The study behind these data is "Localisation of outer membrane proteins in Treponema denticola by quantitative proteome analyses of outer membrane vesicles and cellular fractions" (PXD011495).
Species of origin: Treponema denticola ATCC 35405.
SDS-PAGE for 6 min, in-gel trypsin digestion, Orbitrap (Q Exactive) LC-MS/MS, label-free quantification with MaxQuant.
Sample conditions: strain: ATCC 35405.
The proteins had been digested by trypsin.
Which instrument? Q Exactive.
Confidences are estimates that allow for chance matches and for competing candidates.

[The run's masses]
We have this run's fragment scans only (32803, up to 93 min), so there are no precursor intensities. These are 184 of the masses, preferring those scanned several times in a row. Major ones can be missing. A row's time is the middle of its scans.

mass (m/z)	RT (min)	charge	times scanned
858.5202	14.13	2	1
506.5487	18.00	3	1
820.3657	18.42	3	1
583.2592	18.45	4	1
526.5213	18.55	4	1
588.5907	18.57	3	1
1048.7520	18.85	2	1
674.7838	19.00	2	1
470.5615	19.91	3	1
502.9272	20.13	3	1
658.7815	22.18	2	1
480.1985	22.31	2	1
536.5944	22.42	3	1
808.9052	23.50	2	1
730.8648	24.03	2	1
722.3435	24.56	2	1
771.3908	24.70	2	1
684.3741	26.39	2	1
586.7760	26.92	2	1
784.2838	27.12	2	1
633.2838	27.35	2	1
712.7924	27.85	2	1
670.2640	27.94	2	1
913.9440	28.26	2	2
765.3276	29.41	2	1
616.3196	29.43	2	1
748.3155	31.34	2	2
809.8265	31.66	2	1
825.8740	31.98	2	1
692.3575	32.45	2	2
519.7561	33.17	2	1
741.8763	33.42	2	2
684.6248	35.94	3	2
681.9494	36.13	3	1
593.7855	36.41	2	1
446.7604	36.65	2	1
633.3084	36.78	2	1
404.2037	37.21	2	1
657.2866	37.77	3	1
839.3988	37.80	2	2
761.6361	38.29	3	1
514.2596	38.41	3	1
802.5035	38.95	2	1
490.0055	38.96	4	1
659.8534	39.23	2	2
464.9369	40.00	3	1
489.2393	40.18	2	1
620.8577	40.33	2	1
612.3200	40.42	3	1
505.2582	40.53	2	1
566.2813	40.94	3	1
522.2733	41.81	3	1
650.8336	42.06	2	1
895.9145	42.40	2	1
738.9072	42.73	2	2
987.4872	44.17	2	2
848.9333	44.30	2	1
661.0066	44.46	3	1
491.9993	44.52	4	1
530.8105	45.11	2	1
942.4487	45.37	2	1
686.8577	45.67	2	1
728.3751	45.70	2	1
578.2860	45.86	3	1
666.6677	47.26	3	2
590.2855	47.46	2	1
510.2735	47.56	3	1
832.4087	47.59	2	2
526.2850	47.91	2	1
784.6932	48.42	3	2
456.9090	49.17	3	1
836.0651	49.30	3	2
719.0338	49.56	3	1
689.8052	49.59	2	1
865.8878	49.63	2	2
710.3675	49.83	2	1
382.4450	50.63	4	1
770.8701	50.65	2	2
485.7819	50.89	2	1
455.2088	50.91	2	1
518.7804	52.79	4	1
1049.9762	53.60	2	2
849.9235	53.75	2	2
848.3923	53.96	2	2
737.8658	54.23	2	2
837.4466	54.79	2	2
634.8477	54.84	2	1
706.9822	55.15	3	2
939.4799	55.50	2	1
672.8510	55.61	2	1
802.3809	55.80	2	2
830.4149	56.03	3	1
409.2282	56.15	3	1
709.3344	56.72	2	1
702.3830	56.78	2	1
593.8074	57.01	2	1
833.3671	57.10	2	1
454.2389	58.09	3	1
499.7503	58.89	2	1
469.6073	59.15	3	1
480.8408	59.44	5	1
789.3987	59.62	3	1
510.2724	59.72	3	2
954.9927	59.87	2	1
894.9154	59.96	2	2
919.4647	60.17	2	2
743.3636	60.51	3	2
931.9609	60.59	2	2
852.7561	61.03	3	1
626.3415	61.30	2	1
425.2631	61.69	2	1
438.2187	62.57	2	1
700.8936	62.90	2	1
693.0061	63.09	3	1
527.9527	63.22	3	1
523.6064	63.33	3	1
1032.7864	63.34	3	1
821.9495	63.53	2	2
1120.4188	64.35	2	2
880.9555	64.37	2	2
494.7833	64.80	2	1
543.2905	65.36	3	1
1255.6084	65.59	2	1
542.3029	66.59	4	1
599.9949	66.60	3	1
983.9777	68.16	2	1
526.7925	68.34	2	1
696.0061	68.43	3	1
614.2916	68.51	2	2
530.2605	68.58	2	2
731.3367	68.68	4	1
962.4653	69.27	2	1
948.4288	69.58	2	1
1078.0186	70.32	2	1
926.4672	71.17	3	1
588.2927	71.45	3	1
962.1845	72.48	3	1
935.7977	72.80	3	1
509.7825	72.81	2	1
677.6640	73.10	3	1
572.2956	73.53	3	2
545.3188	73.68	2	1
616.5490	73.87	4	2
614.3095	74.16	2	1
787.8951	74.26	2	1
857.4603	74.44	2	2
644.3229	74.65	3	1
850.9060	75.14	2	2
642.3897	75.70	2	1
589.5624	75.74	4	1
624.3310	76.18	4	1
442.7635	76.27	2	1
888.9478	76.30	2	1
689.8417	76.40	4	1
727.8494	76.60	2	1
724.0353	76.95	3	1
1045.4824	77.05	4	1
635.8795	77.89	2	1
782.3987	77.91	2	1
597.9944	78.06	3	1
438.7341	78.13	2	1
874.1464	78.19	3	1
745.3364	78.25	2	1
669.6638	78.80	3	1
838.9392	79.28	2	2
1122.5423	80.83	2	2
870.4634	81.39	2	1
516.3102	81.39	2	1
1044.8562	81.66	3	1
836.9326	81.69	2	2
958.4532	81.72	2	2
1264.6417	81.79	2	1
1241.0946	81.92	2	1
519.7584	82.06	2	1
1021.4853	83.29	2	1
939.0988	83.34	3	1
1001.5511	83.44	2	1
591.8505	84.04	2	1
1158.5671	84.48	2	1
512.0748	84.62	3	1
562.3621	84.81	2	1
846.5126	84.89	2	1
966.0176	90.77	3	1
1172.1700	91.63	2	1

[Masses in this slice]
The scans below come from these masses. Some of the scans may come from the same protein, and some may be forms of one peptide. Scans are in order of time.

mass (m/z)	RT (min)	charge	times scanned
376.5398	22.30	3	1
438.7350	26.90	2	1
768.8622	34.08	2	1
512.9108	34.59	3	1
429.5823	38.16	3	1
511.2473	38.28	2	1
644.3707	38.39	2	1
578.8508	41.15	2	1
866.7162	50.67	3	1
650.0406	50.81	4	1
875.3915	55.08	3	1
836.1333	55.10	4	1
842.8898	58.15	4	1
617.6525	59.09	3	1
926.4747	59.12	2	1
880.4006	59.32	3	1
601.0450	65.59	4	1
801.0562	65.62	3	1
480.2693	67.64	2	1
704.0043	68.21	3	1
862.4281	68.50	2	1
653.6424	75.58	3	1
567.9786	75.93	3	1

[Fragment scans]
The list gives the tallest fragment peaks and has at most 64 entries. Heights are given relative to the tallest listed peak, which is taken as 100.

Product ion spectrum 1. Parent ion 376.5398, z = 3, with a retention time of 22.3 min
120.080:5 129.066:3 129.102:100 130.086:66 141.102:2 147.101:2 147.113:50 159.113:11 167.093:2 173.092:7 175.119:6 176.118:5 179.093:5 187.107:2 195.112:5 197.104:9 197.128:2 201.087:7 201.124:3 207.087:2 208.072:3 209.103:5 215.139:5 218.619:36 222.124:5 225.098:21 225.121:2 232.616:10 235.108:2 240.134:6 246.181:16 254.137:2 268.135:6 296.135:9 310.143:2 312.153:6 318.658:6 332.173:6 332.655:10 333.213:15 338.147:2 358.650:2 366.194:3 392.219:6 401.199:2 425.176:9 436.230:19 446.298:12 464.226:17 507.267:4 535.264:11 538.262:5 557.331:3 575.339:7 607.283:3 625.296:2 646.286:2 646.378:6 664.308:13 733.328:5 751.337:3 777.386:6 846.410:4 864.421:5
Matches:
  EKSHAELSVK (secure)
Marked peaks:
- y1-H2O, 129.10
- y1-NH3, 130.09
- y1, 147.11
- internal SH, 225.10
- b4-H2O, 464.23
- y2, 246.18
- y3, 333.21
- b6-H2O, 664.31
- y4, 446.30
- internal SV-CO, 159.11
- b5-H2O, 535.26
- b4-H2O++, 232.62
- b6-H2O++, 332.66
- internal SHA, 296.14
- internal SHAE, 425.18
- internal SH-CO, 197.10
- internal AE, 201.09
- y5, 575.34
- b3++, 173.09
- b2-H2O, 240.13
- y6, 646.38
- b5-H2O++, 268.14
- b7-H2O, 777.39
- y7++, 392.22
- internal HA, 209.10
- b8-H2O, 864.42
- y4-NH3++, 215.14
- internal LS, 201.12
- y5-H2O, 557.33
- internal SV, 187.11
- internal HAE, 338.15
- internal SH-H2O, 207.09

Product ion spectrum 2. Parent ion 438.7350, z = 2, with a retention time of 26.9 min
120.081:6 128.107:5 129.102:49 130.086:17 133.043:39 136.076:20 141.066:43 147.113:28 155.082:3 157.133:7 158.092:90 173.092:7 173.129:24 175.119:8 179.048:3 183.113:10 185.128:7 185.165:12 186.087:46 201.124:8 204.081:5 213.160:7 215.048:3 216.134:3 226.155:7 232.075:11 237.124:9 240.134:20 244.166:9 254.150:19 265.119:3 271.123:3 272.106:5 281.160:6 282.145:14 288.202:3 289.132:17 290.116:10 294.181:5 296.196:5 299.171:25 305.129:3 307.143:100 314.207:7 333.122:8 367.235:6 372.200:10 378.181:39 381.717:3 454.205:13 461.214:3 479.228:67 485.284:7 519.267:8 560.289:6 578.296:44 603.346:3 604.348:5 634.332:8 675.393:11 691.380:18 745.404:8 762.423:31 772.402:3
Matches:
  NALVTAC(+57.02)K (secure)
Marked peaks:
- y2, 307.14
- a2, 158.09
- y4, 479.23
- y1-H2O, 129.10
- b2, 186.09
- y5, 578.30
- imm C(cam), 133.04
- y3, 378.18
- y7, 762.42
- y1, 147.11
- b3, 299.17
- internal VT-CO, 173.13
- y6, 691.38
- y1-NH3, 130.09
- y2-H2O, 289.13
- b3-NH3, 282.15
- internal LV-CO, 185.17
- internal AC(+57.02), 232.08
- y2-NH3, 290.12
- internal VT-H2O, 183.11
- internal VT, 201.12
- internal TAC(+57.02), 333.12
- internal AL, 185.13
- internal LV, 213.16
- internal LVT, 314.21
- internal AL-CO, 157.13
- internal TA, 173.09
- b3-H2O, 281.16
- y5-H2O, 560.29
- internal LVT-H2O, 296.20
- internal AC(+57.02)-CO, 204.08
- y4-H2O, 461.21
- y7++, 381.72
- internal TA-H2O, 155.08

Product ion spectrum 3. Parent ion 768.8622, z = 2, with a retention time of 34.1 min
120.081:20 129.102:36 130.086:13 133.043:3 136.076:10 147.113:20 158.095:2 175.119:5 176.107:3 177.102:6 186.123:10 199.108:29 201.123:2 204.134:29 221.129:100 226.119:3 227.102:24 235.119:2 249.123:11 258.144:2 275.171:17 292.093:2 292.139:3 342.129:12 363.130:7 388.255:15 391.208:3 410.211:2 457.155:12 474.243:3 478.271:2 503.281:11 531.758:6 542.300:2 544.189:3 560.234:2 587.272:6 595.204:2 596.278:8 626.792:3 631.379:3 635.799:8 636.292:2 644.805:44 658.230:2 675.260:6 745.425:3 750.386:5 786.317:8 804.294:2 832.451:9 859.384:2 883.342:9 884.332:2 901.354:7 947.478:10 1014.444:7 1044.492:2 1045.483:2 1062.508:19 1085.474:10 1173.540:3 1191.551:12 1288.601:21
Matches:
  TFPEDDSNKDLAGK (secure)
Marked peaks:
- a2, 221.13
- y12++, 644.81
- y1-H2O, 129.10
- y2, 204.13
- internal PE-CO, 199.11
- internal PE, 227.10
- y12, 1288.60
- y1, 147.11
- imm F, 120.08
- y10, 1062.51
- y3, 275.17
- y4, 388.26
- y1-NH3, 130.09
- internal PED, 342.13
- y11, 1191.55
- internal PEDD, 457.16
- b2, 249.12
- y5, 503.28
- y2-H2O, 186.12
- y9, 947.48
- y8, 832.45
- y12-H2O++, 635.80
- y11++, 596.28
- y11-H2O++, 587.27
- y10++, 531.76
- internal PEDDS, 544.19
- y11-H2O, 1173.54
- y6, 631.38
- y9++, 474.24
- y7, 745.43
- y10-H2O, 1044.49
- internal PEDDSN, 658.23
- y12-NH3++, 636.29
- y10-NH3, 1045.48
- y3-NH3, 258.14

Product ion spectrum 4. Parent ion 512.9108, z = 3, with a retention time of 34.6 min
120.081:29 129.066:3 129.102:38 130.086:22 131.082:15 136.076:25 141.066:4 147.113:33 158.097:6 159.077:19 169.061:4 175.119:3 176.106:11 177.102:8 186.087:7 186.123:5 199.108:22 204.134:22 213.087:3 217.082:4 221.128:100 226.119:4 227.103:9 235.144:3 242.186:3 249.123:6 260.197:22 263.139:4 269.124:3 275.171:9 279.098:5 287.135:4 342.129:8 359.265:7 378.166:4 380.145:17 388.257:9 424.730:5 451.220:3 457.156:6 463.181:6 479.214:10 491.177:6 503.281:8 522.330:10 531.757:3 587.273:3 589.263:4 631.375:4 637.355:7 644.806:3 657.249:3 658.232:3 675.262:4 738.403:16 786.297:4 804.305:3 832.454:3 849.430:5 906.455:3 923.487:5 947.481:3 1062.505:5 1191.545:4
Same neutral mass as scan 3, at another charge. The peaks in common include scan 3's y5, y6, y8, y9, y10, y10++, y11 and y12++.
Matches:
  TFPEDDSNKDLAGK (secure)
Marked peaks:
- a2, 221.13
- y1-H2O, 129.10
- y1, 147.11
- imm F, 120.08
- internal PE-CO, 199.11
- y1-NH3, 130.09
- y2, 204.13
- internal PE, 227.10
- y3, 275.17
- y4, 388.26
- internal PED, 342.13
- y5, 503.28
- b2, 249.12
- internal PEDD, 457.16
- y10, 1062.51
- y2-H2O, 186.12
- y11, 1191.55
- y6, 631.38
- y8, 832.45
- internal AG, 129.07
- y10++, 531.76
- y12++, 644.81
- internal PEDDSN, 658.23
- y11-H2O++, 587.27
- y9, 947.48

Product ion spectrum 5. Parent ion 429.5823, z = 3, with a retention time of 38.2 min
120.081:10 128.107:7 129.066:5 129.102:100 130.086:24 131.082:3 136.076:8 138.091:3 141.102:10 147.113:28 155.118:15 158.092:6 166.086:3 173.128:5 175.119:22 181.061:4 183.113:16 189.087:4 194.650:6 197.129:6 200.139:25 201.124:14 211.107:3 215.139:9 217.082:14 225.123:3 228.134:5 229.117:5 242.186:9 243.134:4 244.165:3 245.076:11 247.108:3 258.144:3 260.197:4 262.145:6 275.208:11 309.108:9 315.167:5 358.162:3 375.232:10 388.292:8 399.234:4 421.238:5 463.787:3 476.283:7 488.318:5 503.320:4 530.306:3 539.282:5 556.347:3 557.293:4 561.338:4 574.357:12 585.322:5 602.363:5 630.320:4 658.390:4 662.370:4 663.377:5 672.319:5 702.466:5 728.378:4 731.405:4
Matches:
  NLDELKADIKK (secure)
Marked peaks:
- y1-H2O, 129.10
- y1, 147.11
- a2, 200.14
- y1-NH3, 130.09
- y5, 574.36
- y2, 275.21
- y3, 388.29
- y3++, 194.65
- b2, 228.13
- a3, 315.17
- y4, 503.32
- y5-H2O, 556.35
- y9++, 530.31
- y8-H2O++, 463.79
- b2-NH3, 211.11
- internal LDE, 358.16

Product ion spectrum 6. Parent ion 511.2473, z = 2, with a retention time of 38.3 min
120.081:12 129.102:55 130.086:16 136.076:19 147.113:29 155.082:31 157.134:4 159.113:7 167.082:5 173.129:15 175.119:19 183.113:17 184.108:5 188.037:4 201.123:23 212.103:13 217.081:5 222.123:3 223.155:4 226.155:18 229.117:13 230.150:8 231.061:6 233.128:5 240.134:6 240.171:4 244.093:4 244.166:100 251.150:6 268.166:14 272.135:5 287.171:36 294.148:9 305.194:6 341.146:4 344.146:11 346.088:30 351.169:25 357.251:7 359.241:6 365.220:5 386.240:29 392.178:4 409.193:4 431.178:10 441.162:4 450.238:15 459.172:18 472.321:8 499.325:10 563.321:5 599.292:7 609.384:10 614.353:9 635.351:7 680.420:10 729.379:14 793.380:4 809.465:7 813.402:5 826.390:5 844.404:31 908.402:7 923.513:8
Matches:
  IDDDIVGM(+15.99)K (secure)
Marked peaks:
- y1-H2O, 129.10
- y3-CH4SO, 287.17
- y8-CH4SO, 844.40
- internal DDD, 346.09
- y4-CH4SO, 386.24
- y1, 147.11
- y3, 351.17
- a2, 201.12
- b4, 459.17
- y1-NH3, 130.09
- y4, 450.24
- y7-CH4SO, 729.38
- b2, 229.12
- b3, 344.15
- y5-CH4SO, 499.33
- a4, 431.18
- y6-CH4SO, 614.35
- y2, 294.15
- y2-CH4SO, 230.15
- y8, 908.40
- y5, 563.32
- y7, 793.38
- b4-H2O, 441.16

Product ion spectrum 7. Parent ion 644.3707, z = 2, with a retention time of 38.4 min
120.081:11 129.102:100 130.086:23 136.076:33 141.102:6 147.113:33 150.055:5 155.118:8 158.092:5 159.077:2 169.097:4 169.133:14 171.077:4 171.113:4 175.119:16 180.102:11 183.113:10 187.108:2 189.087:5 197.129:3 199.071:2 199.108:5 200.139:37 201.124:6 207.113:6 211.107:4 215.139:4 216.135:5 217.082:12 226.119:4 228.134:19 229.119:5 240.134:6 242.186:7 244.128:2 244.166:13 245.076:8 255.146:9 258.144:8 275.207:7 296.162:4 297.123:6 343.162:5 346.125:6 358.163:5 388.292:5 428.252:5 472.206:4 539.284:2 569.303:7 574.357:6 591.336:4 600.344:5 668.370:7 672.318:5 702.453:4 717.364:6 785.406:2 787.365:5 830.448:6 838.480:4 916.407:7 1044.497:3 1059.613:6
Matches:
  NLDELKADIKK as its M+1 isotope (secure)
Marked peaks:
- y1-H2O, 129.10
- a2, 200.14
- y1, 147.11
- y1-NH3, 130.09
- b2, 228.13
- y2, 275.21
- y9, 1059.61
- y5, 574.36
- internal LDE, 358.16
- internal LKAD, 428.25
- b3, 343.16
- y3, 388.29
- y6, 702.45
- b2-NH3, 211.11
- b4, 472.21

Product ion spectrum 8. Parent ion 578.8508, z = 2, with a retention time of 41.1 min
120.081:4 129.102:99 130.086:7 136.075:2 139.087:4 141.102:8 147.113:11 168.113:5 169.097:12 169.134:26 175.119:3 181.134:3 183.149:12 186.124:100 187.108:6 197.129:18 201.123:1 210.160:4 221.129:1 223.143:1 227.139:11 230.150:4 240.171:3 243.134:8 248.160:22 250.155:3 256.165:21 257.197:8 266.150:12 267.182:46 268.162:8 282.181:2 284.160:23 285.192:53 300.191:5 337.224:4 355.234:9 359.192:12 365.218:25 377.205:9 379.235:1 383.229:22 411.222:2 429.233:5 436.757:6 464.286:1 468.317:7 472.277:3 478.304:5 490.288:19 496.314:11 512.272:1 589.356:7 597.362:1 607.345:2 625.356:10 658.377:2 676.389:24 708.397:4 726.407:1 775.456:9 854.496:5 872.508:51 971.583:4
Matches:
  GKVPVSVLETK (secure)
Marked peaks:
- b2, 186.12
- y1-H2O, 129.10
- b3, 285.19
- y8, 872.51
- b3-H2O, 267.18
- internal VP-CO, 169.13
- b4-NH3, 365.22
- y6, 676.39
- internal PVS, 284.16
- y2, 248.16
- internal VPVS, 383.23
- y4, 490.29
- internal VP, 197.13
- internal PVS-H2O, 266.15
- y3-H2O, 359.19
- b2-NH3, 169.10
- y1, 147.11
- internal PVSVL, 496.31
- internal PVSVLE, 625.36
- y3, 377.21
- y7, 775.46
- a3, 257.20
- internal LE, 243.13
- y5, 589.36
- y1-NH3, 130.09
- internal VS, 187.11
- y8++, 436.76
- internal SVL, 300.19
- internal SVLE, 429.23
- y8-H2O, 854.50
- b2-H2O, 168.11
- y2-H2O, 230.15
- y9, 971.58
- y4-H2O, 472.28
- y6-H2O, 658.38
- internal SVL-H2O, 282.18
- b5-NH3, 464.29

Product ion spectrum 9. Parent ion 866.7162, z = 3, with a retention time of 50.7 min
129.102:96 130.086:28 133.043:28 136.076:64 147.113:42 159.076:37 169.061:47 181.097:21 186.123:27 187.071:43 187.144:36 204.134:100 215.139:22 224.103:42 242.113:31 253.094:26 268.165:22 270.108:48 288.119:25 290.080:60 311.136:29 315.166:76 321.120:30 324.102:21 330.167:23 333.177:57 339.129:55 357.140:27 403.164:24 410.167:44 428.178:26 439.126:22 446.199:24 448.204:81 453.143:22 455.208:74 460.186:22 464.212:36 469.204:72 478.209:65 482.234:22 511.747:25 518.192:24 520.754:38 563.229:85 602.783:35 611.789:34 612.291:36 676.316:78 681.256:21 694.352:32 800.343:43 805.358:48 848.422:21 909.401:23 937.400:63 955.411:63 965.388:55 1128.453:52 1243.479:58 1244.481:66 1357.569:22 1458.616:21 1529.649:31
Matches:
  EGTSAEKDHIATIDYC(+57.02)ELDDEGK as its M+2 isotope (secure)
Marked peaks:
- y2, 204.13
- y1-H2O, 129.10
- y5, 563.23
- y4, 448.20
- y6, 676.32
- y3-H2O, 315.17
- b9-H2O++, 469.20
- y10 isotope, 1244.48
- b9++, 478.21
- imm Y, 136.08
- b9-H2O, 937.40
- b9, 955.41
- internal C(+57.02)E, 290.08
- y10, 1243.48
- y3, 333.18
- y8, 965.39
- y9, 1128.45
- y7, 805.36
- b3-H2O, 270.11
- b2-H2O, 169.06
- b2, 187.07
- b8-H2O, 800.34
- y1, 147.11
- a2, 159.08
- internal TI-CO, 187.14
- b12-H2O++ isotope, 612.29
- b12-H2O++, 611.79
- y1-NH3, 130.09
- imm C(cam), 133.04
- b4-H2O, 357.14
- y2-H2O, 186.12
- b5-H2O, 428.18
- internal DH, 253.09
- b3, 288.12
- internal C(+57.02)EL, 403.16
- internal C(+57.02)ELD, 518.19
- internal TID, 330.17
- internal TI, 215.14
- internal YC(+57.02)E, 453.14
- internal DYC(+57.02), 439.13
- internal YC(+57.02), 324.10

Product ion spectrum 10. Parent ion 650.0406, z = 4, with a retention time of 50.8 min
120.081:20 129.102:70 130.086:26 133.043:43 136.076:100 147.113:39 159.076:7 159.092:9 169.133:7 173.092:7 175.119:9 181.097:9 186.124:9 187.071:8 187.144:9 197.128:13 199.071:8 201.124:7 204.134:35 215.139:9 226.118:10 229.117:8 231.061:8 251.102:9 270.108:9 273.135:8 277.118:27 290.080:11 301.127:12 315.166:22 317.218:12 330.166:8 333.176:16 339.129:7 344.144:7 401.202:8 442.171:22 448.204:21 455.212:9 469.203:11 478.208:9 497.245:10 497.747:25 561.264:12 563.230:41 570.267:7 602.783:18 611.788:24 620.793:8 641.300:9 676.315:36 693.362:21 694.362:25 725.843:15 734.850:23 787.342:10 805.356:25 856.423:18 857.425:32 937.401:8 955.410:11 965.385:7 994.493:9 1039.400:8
Matches:
  EGTSAEKDHIATIDYC(+57.02)ELDDEGK as its M+1 isotope (secure)
Marked peaks:
- imm Y, 136.08
- y1-H2O, 129.10
- imm C(cam), 133.04
- y5, 563.23
- y1, 147.11
- y6, 676.32
- y2, 204.13
- y1-NH3, 130.09
- y7, 805.36
- b12-H2O++, 611.79
- b14++, 734.85
- y3-H2O, 315.17
- y4, 448.20
- y3, 333.18
- b14-H2O++, 725.84
- internal TI-H2O, 197.13
- b11-H2O++, 561.26
- b9-H2O++, 469.20
- internal C(+57.02)E, 290.08
- b9, 955.41
- y7-H2O, 787.34
- b9++, 478.21
- internal TI, 215.14
- b3-H2O, 270.11
- internal TI-CO, 187.14
- y2-H2O, 186.12
- internal TID, 330.17
- b2, 187.07
- internal ID, 229.12
- b12++, 620.79
- b9-H2O, 937.40
- internal DD, 231.06
- internal ATID, 401.20
- y8, 965.39
- b11++, 570.27
- internal ID-CO, 201.12
- internal AT, 173.09
- internal LDD, 344.14
- a2, 159.08

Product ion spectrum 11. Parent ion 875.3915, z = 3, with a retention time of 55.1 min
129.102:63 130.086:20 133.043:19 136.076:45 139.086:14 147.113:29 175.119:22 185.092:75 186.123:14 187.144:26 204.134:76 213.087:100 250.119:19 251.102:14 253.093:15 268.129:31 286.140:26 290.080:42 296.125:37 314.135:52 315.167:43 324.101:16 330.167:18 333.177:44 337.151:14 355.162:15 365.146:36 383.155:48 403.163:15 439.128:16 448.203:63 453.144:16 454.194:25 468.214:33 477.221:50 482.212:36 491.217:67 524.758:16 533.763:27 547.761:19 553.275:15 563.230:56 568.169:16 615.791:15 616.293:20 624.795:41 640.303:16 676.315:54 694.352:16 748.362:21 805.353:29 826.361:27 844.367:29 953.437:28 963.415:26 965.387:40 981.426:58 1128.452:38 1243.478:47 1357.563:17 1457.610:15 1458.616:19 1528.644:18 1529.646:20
Matches:
  E(+14.02)GTSAE(+14.02)KDHIATIDYC(+57.02)ELDDEGK (favoured)
  E(+14.02)GTSAEKD(+14.02)HIATIDYC(+57.02)ELDDEGK (outside chance)
  EGTSAE(+14.02)KD(+14.02)HIATIDYC(+57.02)ELDDEGK (outside chance)
Positional isomers that this scan does not fully resolve.
Marked peaks, taking the likeliest candidate:
- y2, 204.13
- y1-H2O, 129.10
- y4, 448.20
- y5, 563.23
- y6, 676.32
- y10, 1243.48
- imm Y, 136.08
- y3, 333.18
- y3-H2O, 315.17
- y8, 965.39
- y9, 1128.45
- y1, 147.11
- y7, 805.35
- y1-NH3, 130.09
- y13 isotope, 1529.65
- y12 isotope, 1458.62
- imm C(cam), 133.04
- internal TID, 330.17
- y13, 1528.64
- internal DYC(+57.02)E, 568.17
- internal YC(+57.02)E, 453.14
- internal DYC(+57.02), 439.13
- y12, 1457.61
- internal C(+57.02)EL, 403.16
- y2-H2O, 186.12

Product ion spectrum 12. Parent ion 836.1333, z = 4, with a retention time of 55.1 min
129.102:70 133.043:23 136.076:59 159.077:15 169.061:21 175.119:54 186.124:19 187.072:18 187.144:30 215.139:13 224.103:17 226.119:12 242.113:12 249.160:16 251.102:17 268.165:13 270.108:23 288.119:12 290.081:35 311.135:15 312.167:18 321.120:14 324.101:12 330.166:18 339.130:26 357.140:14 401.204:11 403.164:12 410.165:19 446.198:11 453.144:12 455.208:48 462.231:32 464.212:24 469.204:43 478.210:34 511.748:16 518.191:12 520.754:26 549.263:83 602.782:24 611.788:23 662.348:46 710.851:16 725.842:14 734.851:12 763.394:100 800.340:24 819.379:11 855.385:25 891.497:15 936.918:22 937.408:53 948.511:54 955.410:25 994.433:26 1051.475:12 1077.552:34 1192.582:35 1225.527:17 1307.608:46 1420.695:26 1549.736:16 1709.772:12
Matches:
  EGTSAEKDHIATIDYC(+57.02)ELDDEGKTISGTER as its M+1 isotope (secure)
Marked peaks:
- y7, 763.39
- y5, 549.26
- imm Y, 136.08
- y1, 175.12
- y9, 948.51
- b9-H2O, 937.41
- y6, 662.35
- y12, 1307.61
- b9-H2O++, 469.20
- internal C(+57.02)E, 290.08
- y11, 1192.58
- y10, 1077.55
- b9++, 478.21
- y4, 462.23
- internal TI-CO, 187.14
- y13, 1420.70
- y17++, 994.43
- b9, 955.41
- y15++, 855.39
- b8-H2O, 800.34
- b12-H2O++, 611.79
- imm C(cam), 133.04
- b3-H2O, 270.11
- y16++, 936.92
- b2-H2O, 169.06
- internal GK, 186.12
- internal TID, 330.17
- b2, 187.07
- b22++, 1225.53
- y14, 1549.74
- y13++, 710.85
- a2, 159.08
- y8, 891.50
- b14-H2O++, 725.84
- b4-H2O, 357.14
- internal TI, 215.14
- b3, 288.12
- b14++, 734.85
- internal C(+57.02)ELD, 518.19
- internal YC(+57.02), 324.10
- internal YC(+57.02)E, 453.14
- internal C(+57.02)EL, 403.16
- y15, 1709.77
- b10-NH3, 1051.48
- internal ATID, 401.20

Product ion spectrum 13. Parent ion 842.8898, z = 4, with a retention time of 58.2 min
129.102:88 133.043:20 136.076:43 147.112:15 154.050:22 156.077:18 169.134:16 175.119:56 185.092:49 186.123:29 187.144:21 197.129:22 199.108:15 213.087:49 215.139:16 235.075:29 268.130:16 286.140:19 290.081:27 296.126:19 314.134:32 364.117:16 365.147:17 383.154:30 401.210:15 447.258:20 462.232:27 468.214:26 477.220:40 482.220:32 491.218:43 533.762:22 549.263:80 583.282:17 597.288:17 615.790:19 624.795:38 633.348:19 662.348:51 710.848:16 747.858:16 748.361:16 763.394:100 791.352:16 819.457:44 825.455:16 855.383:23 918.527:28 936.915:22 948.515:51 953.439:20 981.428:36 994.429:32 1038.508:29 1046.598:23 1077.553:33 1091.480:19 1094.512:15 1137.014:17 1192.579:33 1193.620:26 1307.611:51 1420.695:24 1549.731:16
Matches:
  E(+14.02)GTSAE(+14.02)KDHIATIDYC(+57.02)ELDDEGKTISGTER (uncertain)
  E(+14.02)GTSAEKD(+14.02)HIATIDYC(+57.02)ELDDEGKTISGTER (outside chance)
  EGTSAE(+14.02)KD(+14.02)HIATIDYC(+57.02)ELDDEGKTISGTER (outside chance)
Positional isomers that this scan does not fully resolve.
Marked peaks, taking the likeliest candidate:
- y7, 763.39
- y5, 549.26
- y1, 175.12
- y12, 1307.61
- y6, 662.35
- y9, 948.52
- imm Y, 136.08
- y11, 1192.58
- y10, 1077.55
- y17++, 994.43
- y4, 462.23
- y13, 1420.70
- y15++, 855.38
- y16++, 936.92
- imm C(cam), 133.04
- y20++, 1137.01
- y14, 1549.73
- y13++, 710.85

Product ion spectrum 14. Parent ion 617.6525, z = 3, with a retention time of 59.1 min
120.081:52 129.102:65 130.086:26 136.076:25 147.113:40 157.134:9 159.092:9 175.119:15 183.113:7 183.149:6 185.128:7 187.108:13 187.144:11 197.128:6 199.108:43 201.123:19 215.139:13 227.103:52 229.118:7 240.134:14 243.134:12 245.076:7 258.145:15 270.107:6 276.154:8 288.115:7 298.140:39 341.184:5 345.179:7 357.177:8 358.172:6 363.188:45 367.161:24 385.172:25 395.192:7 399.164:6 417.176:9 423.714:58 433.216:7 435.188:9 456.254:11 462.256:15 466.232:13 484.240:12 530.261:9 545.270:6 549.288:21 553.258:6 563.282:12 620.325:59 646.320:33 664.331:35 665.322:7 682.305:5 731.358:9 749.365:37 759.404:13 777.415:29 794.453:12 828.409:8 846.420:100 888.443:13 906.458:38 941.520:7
Matches:
  KTEGFTIEVPEASVSEK (secure)
Marked peaks:
- y8, 846.42
- y1-H2O, 129.10
- y6, 620.33
- y8++, 423.71
- internal PE, 227.10
- imm F, 120.08
- y3, 363.19
- internal PE-CO, 199.11
- y1, 147.11
- internal PEA, 298.14
- b8, 906.46
- y7, 749.37
- b6, 664.33
- b6-H2O, 646.32
- b7, 777.42
- y1-NH3, 130.09
- internal PEAS, 385.17
- y5, 549.29
- internal EV-CO, 201.12
- y2-H2O, 258.15
- y4, 462.26
- b7-H2O, 759.40
- internal SV, 187.11
- internal TI, 215.14
- b8-H2O, 888.44
- b5, 563.28
- internal IE, 243.13
- internal PEASV, 484.24
- internal TI-CO, 187.14
- internal TEGF, 435.19
- y7-H2O, 731.36
- y2, 276.15
- y8-H2O, 828.41
- y3-H2O, 345.18
- internal EV, 229.12
- b5-H2O, 545.27
- internal VP, 197.13
- b3-H2O, 341.18

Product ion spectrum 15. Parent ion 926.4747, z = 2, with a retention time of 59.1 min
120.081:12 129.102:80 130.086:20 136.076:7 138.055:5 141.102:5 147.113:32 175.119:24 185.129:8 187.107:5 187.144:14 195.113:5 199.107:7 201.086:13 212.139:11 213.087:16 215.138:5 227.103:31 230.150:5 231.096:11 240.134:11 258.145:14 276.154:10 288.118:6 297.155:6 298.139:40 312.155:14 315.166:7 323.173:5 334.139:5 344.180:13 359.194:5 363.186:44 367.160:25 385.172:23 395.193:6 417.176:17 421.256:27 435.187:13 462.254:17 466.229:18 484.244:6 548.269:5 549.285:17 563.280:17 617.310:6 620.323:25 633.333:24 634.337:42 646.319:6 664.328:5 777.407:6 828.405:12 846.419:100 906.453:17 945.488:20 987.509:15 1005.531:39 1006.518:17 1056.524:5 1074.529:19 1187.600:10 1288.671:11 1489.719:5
Matches:
  KTEGFTIEVPEASVSEK as its M+1 isotope (secure)
Marked peaks:
- y8, 846.42
- y1-H2O, 129.10
- y3, 363.19
- internal PEA, 298.14
- b9, 1005.53
- y1, 147.11
- internal PE, 227.10
- y6, 620.32
- internal PEAS, 385.17
- y9, 945.49
- y1-NH3, 130.09
- y10, 1074.53
- y4, 462.25
- b8, 906.45
- b5, 563.28
- y5, 549.29
- internal TE-H2O, 213.09
- b9-H2O, 987.51
- internal TI-CO, 187.14
- y2-H2O, 258.15
- internal TEGF, 435.19
- internal TIE, 344.18
- internal EA, 201.09
- imm F, 120.08
- y8-H2O, 828.41
- y12, 1288.67
- b2-H2O, 212.14
- internal TE, 231.10
- y2, 276.15
- y11, 1187.60
- internal PE-CO, 199.11
- internal TEG, 288.12
- b6-H2O, 646.32
- b7, 777.41
- b3, 359.19
- b2, 230.15
- b6, 664.33
- internal TI, 215.14
- internal SV, 187.11
- internal EGF, 334.14
- y10-H2O, 1056.52

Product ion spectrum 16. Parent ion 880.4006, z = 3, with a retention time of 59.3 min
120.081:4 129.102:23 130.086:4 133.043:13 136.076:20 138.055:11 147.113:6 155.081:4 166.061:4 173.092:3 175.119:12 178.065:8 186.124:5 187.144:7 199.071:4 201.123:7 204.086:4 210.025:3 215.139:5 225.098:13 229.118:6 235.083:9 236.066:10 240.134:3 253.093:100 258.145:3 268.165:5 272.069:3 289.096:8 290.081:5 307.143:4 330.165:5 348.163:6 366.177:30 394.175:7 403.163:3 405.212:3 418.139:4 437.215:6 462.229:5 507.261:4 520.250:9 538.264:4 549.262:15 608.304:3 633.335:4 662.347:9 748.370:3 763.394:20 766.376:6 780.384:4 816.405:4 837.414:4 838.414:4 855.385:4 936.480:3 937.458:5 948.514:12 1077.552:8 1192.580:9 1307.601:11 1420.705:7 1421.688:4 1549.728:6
Matches:
  DHIATIDYC(+57.02)ELDDEGKTISGTER as its M+1 isotope (secure)
Marked peaks:
- b2, 253.09
- b3, 366.18
- imm Y, 136.08
- y7, 763.39
- y5, 549.26
- a2, 225.10
- imm C(cam), 133.04
- y1, 175.12
- y9, 948.51
- y12, 1307.60
- y6, 662.35
- b5-H2O, 520.25
- b2-H2O, 235.08
- y11, 1192.58
- y10, 1077.55
- internal IS, 201.12
- internal TI-CO, 187.14
- y13, 1420.71
- b3-H2O, 348.16
- y14, 1549.73
- b4, 437.22
- internal ID, 229.12
- b7, 766.38
- internal TI, 215.14
- internal GK, 186.12
- internal C(+57.02)E, 290.08
- internal TID, 330.17
- y4, 462.23
- b5, 538.26
- internal AT-H2O, 155.08
- y15++, 855.39
- b6-H2O, 633.34
- b7-H2O, 748.37
- internal ISG-H2O, 240.13
- internal AT, 173.09
- internal C(+57.02)E-H2O, 272.07
- internal C(+57.02)EL, 403.16
- y3, 405.21
- internal ISG, 258.15

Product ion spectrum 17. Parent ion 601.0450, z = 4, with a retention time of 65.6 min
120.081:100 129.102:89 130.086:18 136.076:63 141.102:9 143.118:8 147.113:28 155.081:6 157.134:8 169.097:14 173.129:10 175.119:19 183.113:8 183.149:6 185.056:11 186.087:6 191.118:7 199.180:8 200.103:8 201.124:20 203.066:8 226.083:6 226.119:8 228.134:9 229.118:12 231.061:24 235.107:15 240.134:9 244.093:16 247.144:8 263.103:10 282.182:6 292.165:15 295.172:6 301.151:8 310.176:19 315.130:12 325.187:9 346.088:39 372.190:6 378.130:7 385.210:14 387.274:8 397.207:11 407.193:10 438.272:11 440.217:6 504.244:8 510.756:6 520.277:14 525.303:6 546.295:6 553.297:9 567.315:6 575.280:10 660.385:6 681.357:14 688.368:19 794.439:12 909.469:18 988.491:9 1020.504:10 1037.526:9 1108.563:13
Matches:
  YKDLPALDDDFAQDINEKYK (secure)
Marked peaks:
- imm F, 120.08
- y1-H2O, 129.10
- imm Y, 136.08
- internal DDD, 346.09
- y1, 147.11
- internal DD, 231.06
- internal DL-CO, 201.12
- y2, 310.18
- b6, 688.37
- y7, 909.47
- y1-NH3, 130.09
- internal QD, 244.09
- internal DF-CO, 235.11
- b2, 292.17
- internal PA, 169.10
- y5, 681.36
- b4, 520.28
- y9, 1108.56
- internal DL, 229.12
- internal AQD, 315.13
- y6, 794.44
- internal DLPA, 397.21
- y3, 438.27
- internal DF, 263.10
- b3, 407.19
- y8-NH3, 1020.50
- internal PA-CO, 141.10
- internal IN, 228.13
- y8, 1037.53
- internal DD-CO, 203.07
- internal AQ, 200.10
- internal DDF, 378.13
- y8-NH3++, 510.76
- internal NEK, 372.19
- y4, 567.32
- internal LPA, 282.18

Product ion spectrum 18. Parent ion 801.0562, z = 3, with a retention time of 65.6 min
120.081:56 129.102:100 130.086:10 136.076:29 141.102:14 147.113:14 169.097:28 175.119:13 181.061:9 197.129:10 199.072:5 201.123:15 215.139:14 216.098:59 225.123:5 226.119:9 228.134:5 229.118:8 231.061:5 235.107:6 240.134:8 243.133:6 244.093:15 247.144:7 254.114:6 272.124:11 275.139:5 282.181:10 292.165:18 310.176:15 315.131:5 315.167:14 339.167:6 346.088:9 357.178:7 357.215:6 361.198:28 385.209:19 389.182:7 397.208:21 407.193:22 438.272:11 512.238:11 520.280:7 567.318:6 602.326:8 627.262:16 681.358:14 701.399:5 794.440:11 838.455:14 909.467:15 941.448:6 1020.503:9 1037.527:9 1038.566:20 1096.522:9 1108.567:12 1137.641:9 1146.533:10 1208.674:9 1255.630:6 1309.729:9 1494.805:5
Same neutral mass as scan 17, at another charge and at about the same time. The peaks in common include scan 17's y2, y3, y4, y5, y6, y7, y8 and y9.
Matches:
  YKDLPALDDDFAQDINEKYK (secure)
Marked peaks:
- y1-H2O, 129.10
- imm F, 120.08
- imm Y, 136.08
- b3, 407.19
- internal DLPA, 397.21
- b2, 292.17
- internal PALDDD, 627.26
- y7, 909.47
- y2, 310.18
- y1, 147.11
- y5, 681.36
- y9, 1108.57
- y3, 438.27
- y6, 794.44
- internal PALDD, 512.24
- y1-NH3, 130.09
- internal LPA, 282.18
- b10, 1146.53
- y8, 1037.53
- internal DDD, 346.09
- y8-NH3, 1020.50
- internal QDI, 357.18
- b4, 520.28
- b3-H2O, 389.18
- y16++, 941.45
- y10, 1255.63
- internal KDL, 357.22
- y4, 567.32
- internal AQD, 315.13
- b2-NH3, 275.14
Apparently also in the isolation window: SQVFSTAADGQTAVSIHVLQGER (3+), giving y1 175.12, b2 216.10, b3 315.17, y5 602.33, y6 701.40, y7 838.46, y9 1038.57, y10 1137.64, y11 1208.67, y12 1309.73, y14 1494.81

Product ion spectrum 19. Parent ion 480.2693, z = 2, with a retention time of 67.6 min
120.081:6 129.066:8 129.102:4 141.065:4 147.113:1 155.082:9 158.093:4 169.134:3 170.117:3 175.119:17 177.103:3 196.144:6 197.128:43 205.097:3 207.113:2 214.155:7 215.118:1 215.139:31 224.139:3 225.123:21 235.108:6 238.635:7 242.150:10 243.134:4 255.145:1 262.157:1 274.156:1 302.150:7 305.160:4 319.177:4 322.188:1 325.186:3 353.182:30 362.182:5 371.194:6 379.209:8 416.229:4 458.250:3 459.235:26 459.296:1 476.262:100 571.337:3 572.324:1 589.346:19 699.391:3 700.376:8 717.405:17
Matches:
  ELQIPGFR (secure)
Marked peaks:
- y4, 476.26
- a2, 215.14
- b3-H2O, 353.18
- y4-NH3, 459.24
- b2-H2O, 225.12
- y5, 589.35
- y6, 717.41
- y1, 175.12
- internal LQ, 242.15
- internal PG, 155.08
- y6-NH3, 700.38
- y3, 379.21
- internal LQ-CO, 214.16
- y4++, 238.64
- internal PGF, 302.15
- imm F, 120.08
- b3, 371.19
- y3-NH3, 362.18
- y1-NH3, 158.09
- y2-NH3, 305.16
- b2, 243.13
- y4-H2O, 458.25
- internal GF, 205.10
- internal GF-CO, 177.10
- y5-NH3, 572.32
- y2, 322.19

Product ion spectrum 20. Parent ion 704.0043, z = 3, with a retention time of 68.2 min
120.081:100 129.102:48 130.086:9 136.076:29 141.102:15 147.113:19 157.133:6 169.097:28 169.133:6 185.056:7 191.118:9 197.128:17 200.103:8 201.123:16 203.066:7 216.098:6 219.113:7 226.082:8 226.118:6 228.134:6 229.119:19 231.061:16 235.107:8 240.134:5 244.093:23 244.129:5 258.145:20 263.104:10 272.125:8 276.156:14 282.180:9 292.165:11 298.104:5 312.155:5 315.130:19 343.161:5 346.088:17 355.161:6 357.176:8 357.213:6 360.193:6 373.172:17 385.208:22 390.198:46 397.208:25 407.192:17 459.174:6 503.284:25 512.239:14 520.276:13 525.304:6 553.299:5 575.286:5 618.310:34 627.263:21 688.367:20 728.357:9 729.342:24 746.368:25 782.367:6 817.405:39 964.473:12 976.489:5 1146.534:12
Compared with scan 18, the neutral mass is about 291.16 Da lighter. Shared peaks include scan 18's b2, b3, b4, b10 and y1. Moved by the same mass: scan 18's y4 to 276.16 (y2 here), y5 to 390.20 (y3 here), y6 to 503.28 (y4 here), y7 to 618.31 (y5 here), y8 to 746.37 (y6 here).
Matches:
  YKDLPALDDDFAQDINEK (secure)
Marked peaks:
- imm F, 120.08
- y1-H2O, 129.10
- y3, 390.20
- y7, 817.41
- y5, 618.31
- imm Y, 136.08
- internal PA, 169.10
- y4, 503.28
- internal DLPA, 397.21
- y6, 746.37
- y6-NH3, 729.34
- internal QD, 244.09
- internal PALDDD, 627.26
- b6, 688.37
- y2-H2O, 258.15
- y1, 147.11
- internal DL, 229.12
- internal AQD, 315.13
- y3-NH3, 373.17
- internal DDD, 346.09
- b3, 407.19
- internal DL-CO, 201.12
- internal DD, 231.06
- internal PA-CO, 141.10
- y2, 276.16
- internal PALDD, 512.24
- b4, 520.28
- b10, 1146.53
- y8, 964.47
- b2, 292.17
- internal DF, 263.10
- y1-NH3, 130.09
- internal LPA, 282.18
- y6-H2O, 728.36
- internal FA-CO, 191.12
- internal AQ, 200.10
- internal QDI, 357.18
- internal DF-CO, 235.11
- internal DD-CO, 203.07
- internal FA, 219.11
- internal KDL, 357.21
- internal IN, 228.13
- internal LDDD, 459.17
- internal QD-CO, 216.10
- internal DIN, 343.16
- internal KD, 244.13

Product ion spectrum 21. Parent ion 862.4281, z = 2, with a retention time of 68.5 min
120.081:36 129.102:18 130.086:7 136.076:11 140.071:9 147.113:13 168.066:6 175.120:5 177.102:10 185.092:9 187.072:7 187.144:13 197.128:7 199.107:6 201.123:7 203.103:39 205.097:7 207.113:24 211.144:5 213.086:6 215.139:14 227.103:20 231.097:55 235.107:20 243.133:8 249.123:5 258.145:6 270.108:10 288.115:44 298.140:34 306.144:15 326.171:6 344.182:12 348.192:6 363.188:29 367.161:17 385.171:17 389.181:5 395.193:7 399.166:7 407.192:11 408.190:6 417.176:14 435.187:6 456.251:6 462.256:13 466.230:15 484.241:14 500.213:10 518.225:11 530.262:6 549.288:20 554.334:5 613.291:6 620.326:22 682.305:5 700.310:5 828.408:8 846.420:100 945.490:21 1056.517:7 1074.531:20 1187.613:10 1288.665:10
Matches:
  TEGFTIEVPEASVSEK as its M+1 isotope (secure)
Marked peaks:
- y8, 846.42
- b2, 231.10
- b3, 288.12
- a2, 203.10
- imm F, 120.08
- internal PEA, 298.14
- y3, 363.19
- y6, 620.33
- y9, 945.49
- y5, 549.29
- internal PE, 227.10
- y10, 1074.53
- y1-H2O, 129.10
- internal PEAS, 385.17
- internal GFT, 306.14
- internal TI, 215.14
- internal PEASV, 484.24
- b4-H2O, 417.18
- internal TI-CO, 187.14
- y1, 147.11
- y4, 462.26
- internal TIE, 344.18
- a4, 407.19
- b5-H2O, 518.23
- b3-H2O, 270.11
- y12, 1288.67
- y11, 1187.61
- internal GF-CO, 177.10
- internal IE, 243.13
- y8-H2O, 828.41
- internal GF, 205.10
- y10-H2O, 1056.52
- internal VP, 197.13
- y1-NH3, 130.09
- internal EG, 187.07
- b2-H2O, 213.09
- b4, 435.19
- y2-H2O, 258.15
- internal PE-CO, 199.11
- internal EVP, 326.17
- internal FT, 249.12

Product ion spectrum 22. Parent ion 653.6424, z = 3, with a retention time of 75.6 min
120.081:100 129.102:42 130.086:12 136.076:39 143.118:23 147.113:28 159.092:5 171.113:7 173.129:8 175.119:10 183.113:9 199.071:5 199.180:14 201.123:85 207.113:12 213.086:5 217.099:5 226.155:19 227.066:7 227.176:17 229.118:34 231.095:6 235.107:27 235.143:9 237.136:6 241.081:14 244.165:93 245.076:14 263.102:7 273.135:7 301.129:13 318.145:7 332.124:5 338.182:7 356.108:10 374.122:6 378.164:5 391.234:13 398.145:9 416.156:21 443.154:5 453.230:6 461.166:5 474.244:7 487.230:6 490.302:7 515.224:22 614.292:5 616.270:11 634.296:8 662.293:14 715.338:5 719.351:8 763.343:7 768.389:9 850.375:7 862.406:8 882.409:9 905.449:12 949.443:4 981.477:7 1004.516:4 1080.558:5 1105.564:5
Matches:
  VEEDFSFTVHYDVFPK (secure)
Marked peaks:
- imm F, 120.08
- y2, 244.17
- a2, 201.12
- y1-H2O, 129.10
- imm Y, 136.08
- b2, 229.12
- y1, 147.11
- internal FS, 235.11
- internal VHYD, 515.22
- internal HYD, 416.16
- y2-H2O, 226.16
- internal ED, 245.08
- internal HY, 301.13
- y3, 391.23
- y1-NH3, 130.09
- internal FS-CO, 207.11
- y7, 905.45
- y6, 768.39
- internal DF, 263.10
- internal HY-CO, 273.14
- internal ED-H2O, 227.07
- internal TVH, 338.18
- y4, 490.30
- internal VH, 237.14
- y7++, 453.23
- y9, 1105.56
- internal YDV, 378.16
- y8, 1004.52

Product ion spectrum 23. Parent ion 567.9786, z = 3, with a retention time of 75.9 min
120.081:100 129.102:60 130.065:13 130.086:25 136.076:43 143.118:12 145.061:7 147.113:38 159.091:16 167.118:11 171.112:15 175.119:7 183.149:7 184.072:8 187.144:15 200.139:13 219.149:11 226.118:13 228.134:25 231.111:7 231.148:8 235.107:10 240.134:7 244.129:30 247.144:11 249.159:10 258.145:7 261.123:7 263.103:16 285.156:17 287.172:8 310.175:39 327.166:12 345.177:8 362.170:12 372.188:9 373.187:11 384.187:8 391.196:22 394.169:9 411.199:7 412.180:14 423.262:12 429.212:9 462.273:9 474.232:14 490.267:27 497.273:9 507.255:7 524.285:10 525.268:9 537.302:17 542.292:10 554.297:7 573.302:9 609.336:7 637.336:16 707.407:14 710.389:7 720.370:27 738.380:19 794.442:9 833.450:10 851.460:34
Matches:
  KDFVFTIGSGLNIYK (secure)
Marked peaks:
- imm F, 120.08
- y1-H2O, 129.10
- imm Y, 136.08
- y2, 310.18
- y1, 147.11
- b7, 851.46
- b2, 244.13
- b4, 490.27
- b6-H2O, 720.37
- internal LN, 228.13
- y1-NH3, 130.09
- b3, 391.20
- b6, 738.38
- internal GLN, 285.16
- y4, 537.30
- b5, 637.34
- internal DF, 263.10
- internal IG, 171.11
- y6, 707.41
- internal LN-CO, 200.14
- b2-H2O, 226.12
- y3, 423.26
- internal DFV, 362.17
- internal IG-CO, 143.12
- b3-H2O, 373.19
- internal FV-CO, 219.15
- internal FV, 247.14
- b7-H2O, 833.45
- internal DF-CO, 235.11
- a4, 462.27
- y7, 794.44
- internal SGLN, 372.19
- internal IGS-H2O, 240.13
- a6, 710.39
- a5, 609.34
- internal IGS, 258.15
- internal GS, 145.06

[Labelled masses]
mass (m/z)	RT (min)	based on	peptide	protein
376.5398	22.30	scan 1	EKSHAELSVK	tig
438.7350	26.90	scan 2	NALVTAC(+57.02)K	tig
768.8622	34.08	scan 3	TFPEDDSNKDLAGK	tig
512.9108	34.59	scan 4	TFPEDDSNKDLAGK	tig
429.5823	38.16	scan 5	NLDELKADIKK	tig
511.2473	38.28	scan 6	IDDDIVGM(+15.99)K	tig
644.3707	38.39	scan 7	NLDELKADIKK as its M+1 isotope	tig
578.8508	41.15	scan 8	GKVPVSVLETK	tig
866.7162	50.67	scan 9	EGTSAEKDHIATIDYC(+57.02)ELDDEGK as its M+2 isotope	tig
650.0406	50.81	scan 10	EGTSAEKDHIATIDYC(+57.02)ELDDEGK as its M+1 isotope	tig
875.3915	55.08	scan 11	E(+14.02)GTSAE(+14.02)KDHIATIDYC(+57.02)ELDDEGK (uncertain)	tig, if the peptide is right
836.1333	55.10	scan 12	EGTSAEKDHIATIDYC(+57.02)ELDDEGKTISGTER as its M+1 isotope	tig
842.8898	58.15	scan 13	E(+14.02)GTSAE(+14.02)KDHIATIDYC(+57.02)ELDDEGKTISGTER (uncertain)	tig, if the peptide is right
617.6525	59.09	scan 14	KTEGFTIEVPEASVSEK	tig
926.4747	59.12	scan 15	KTEGFTIEVPEASVSEK as its M+1 isotope	tig
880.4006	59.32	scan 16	DHIATIDYC(+57.02)ELDDEGKTISGTER as its M+1 isotope	tig
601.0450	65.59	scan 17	YKDLPALDDDFAQDINEKYK	tig
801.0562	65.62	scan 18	YKDLPALDDDFAQDINEKYK	tig
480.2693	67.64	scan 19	ELQIPGFR	tig
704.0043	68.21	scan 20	YKDLPALDDDFAQDINEK	tig
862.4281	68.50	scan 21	TEGFTIEVPEASVSEK as its M+1 isotope	tig
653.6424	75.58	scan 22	VEEDFSFTVHYDVFPK	tig
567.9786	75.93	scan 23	KDFVFTIGSGLNIYK	tig

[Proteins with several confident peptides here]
- Scans 1, 2, 3, 4, 5, 6, 7, 8, 9, 10, 12, 14, 15, 16, 17, 18, 19, 20, 21, 22 and 23: 16 peptides of Trigger factor (tig, Q73M39). These scans cover residues 11-20, 40-47, 49-59, 106-121, 126-142, 155-216, 226-239 and 252-282 of its 451 residues. Scans 11 and 13 may belong here too.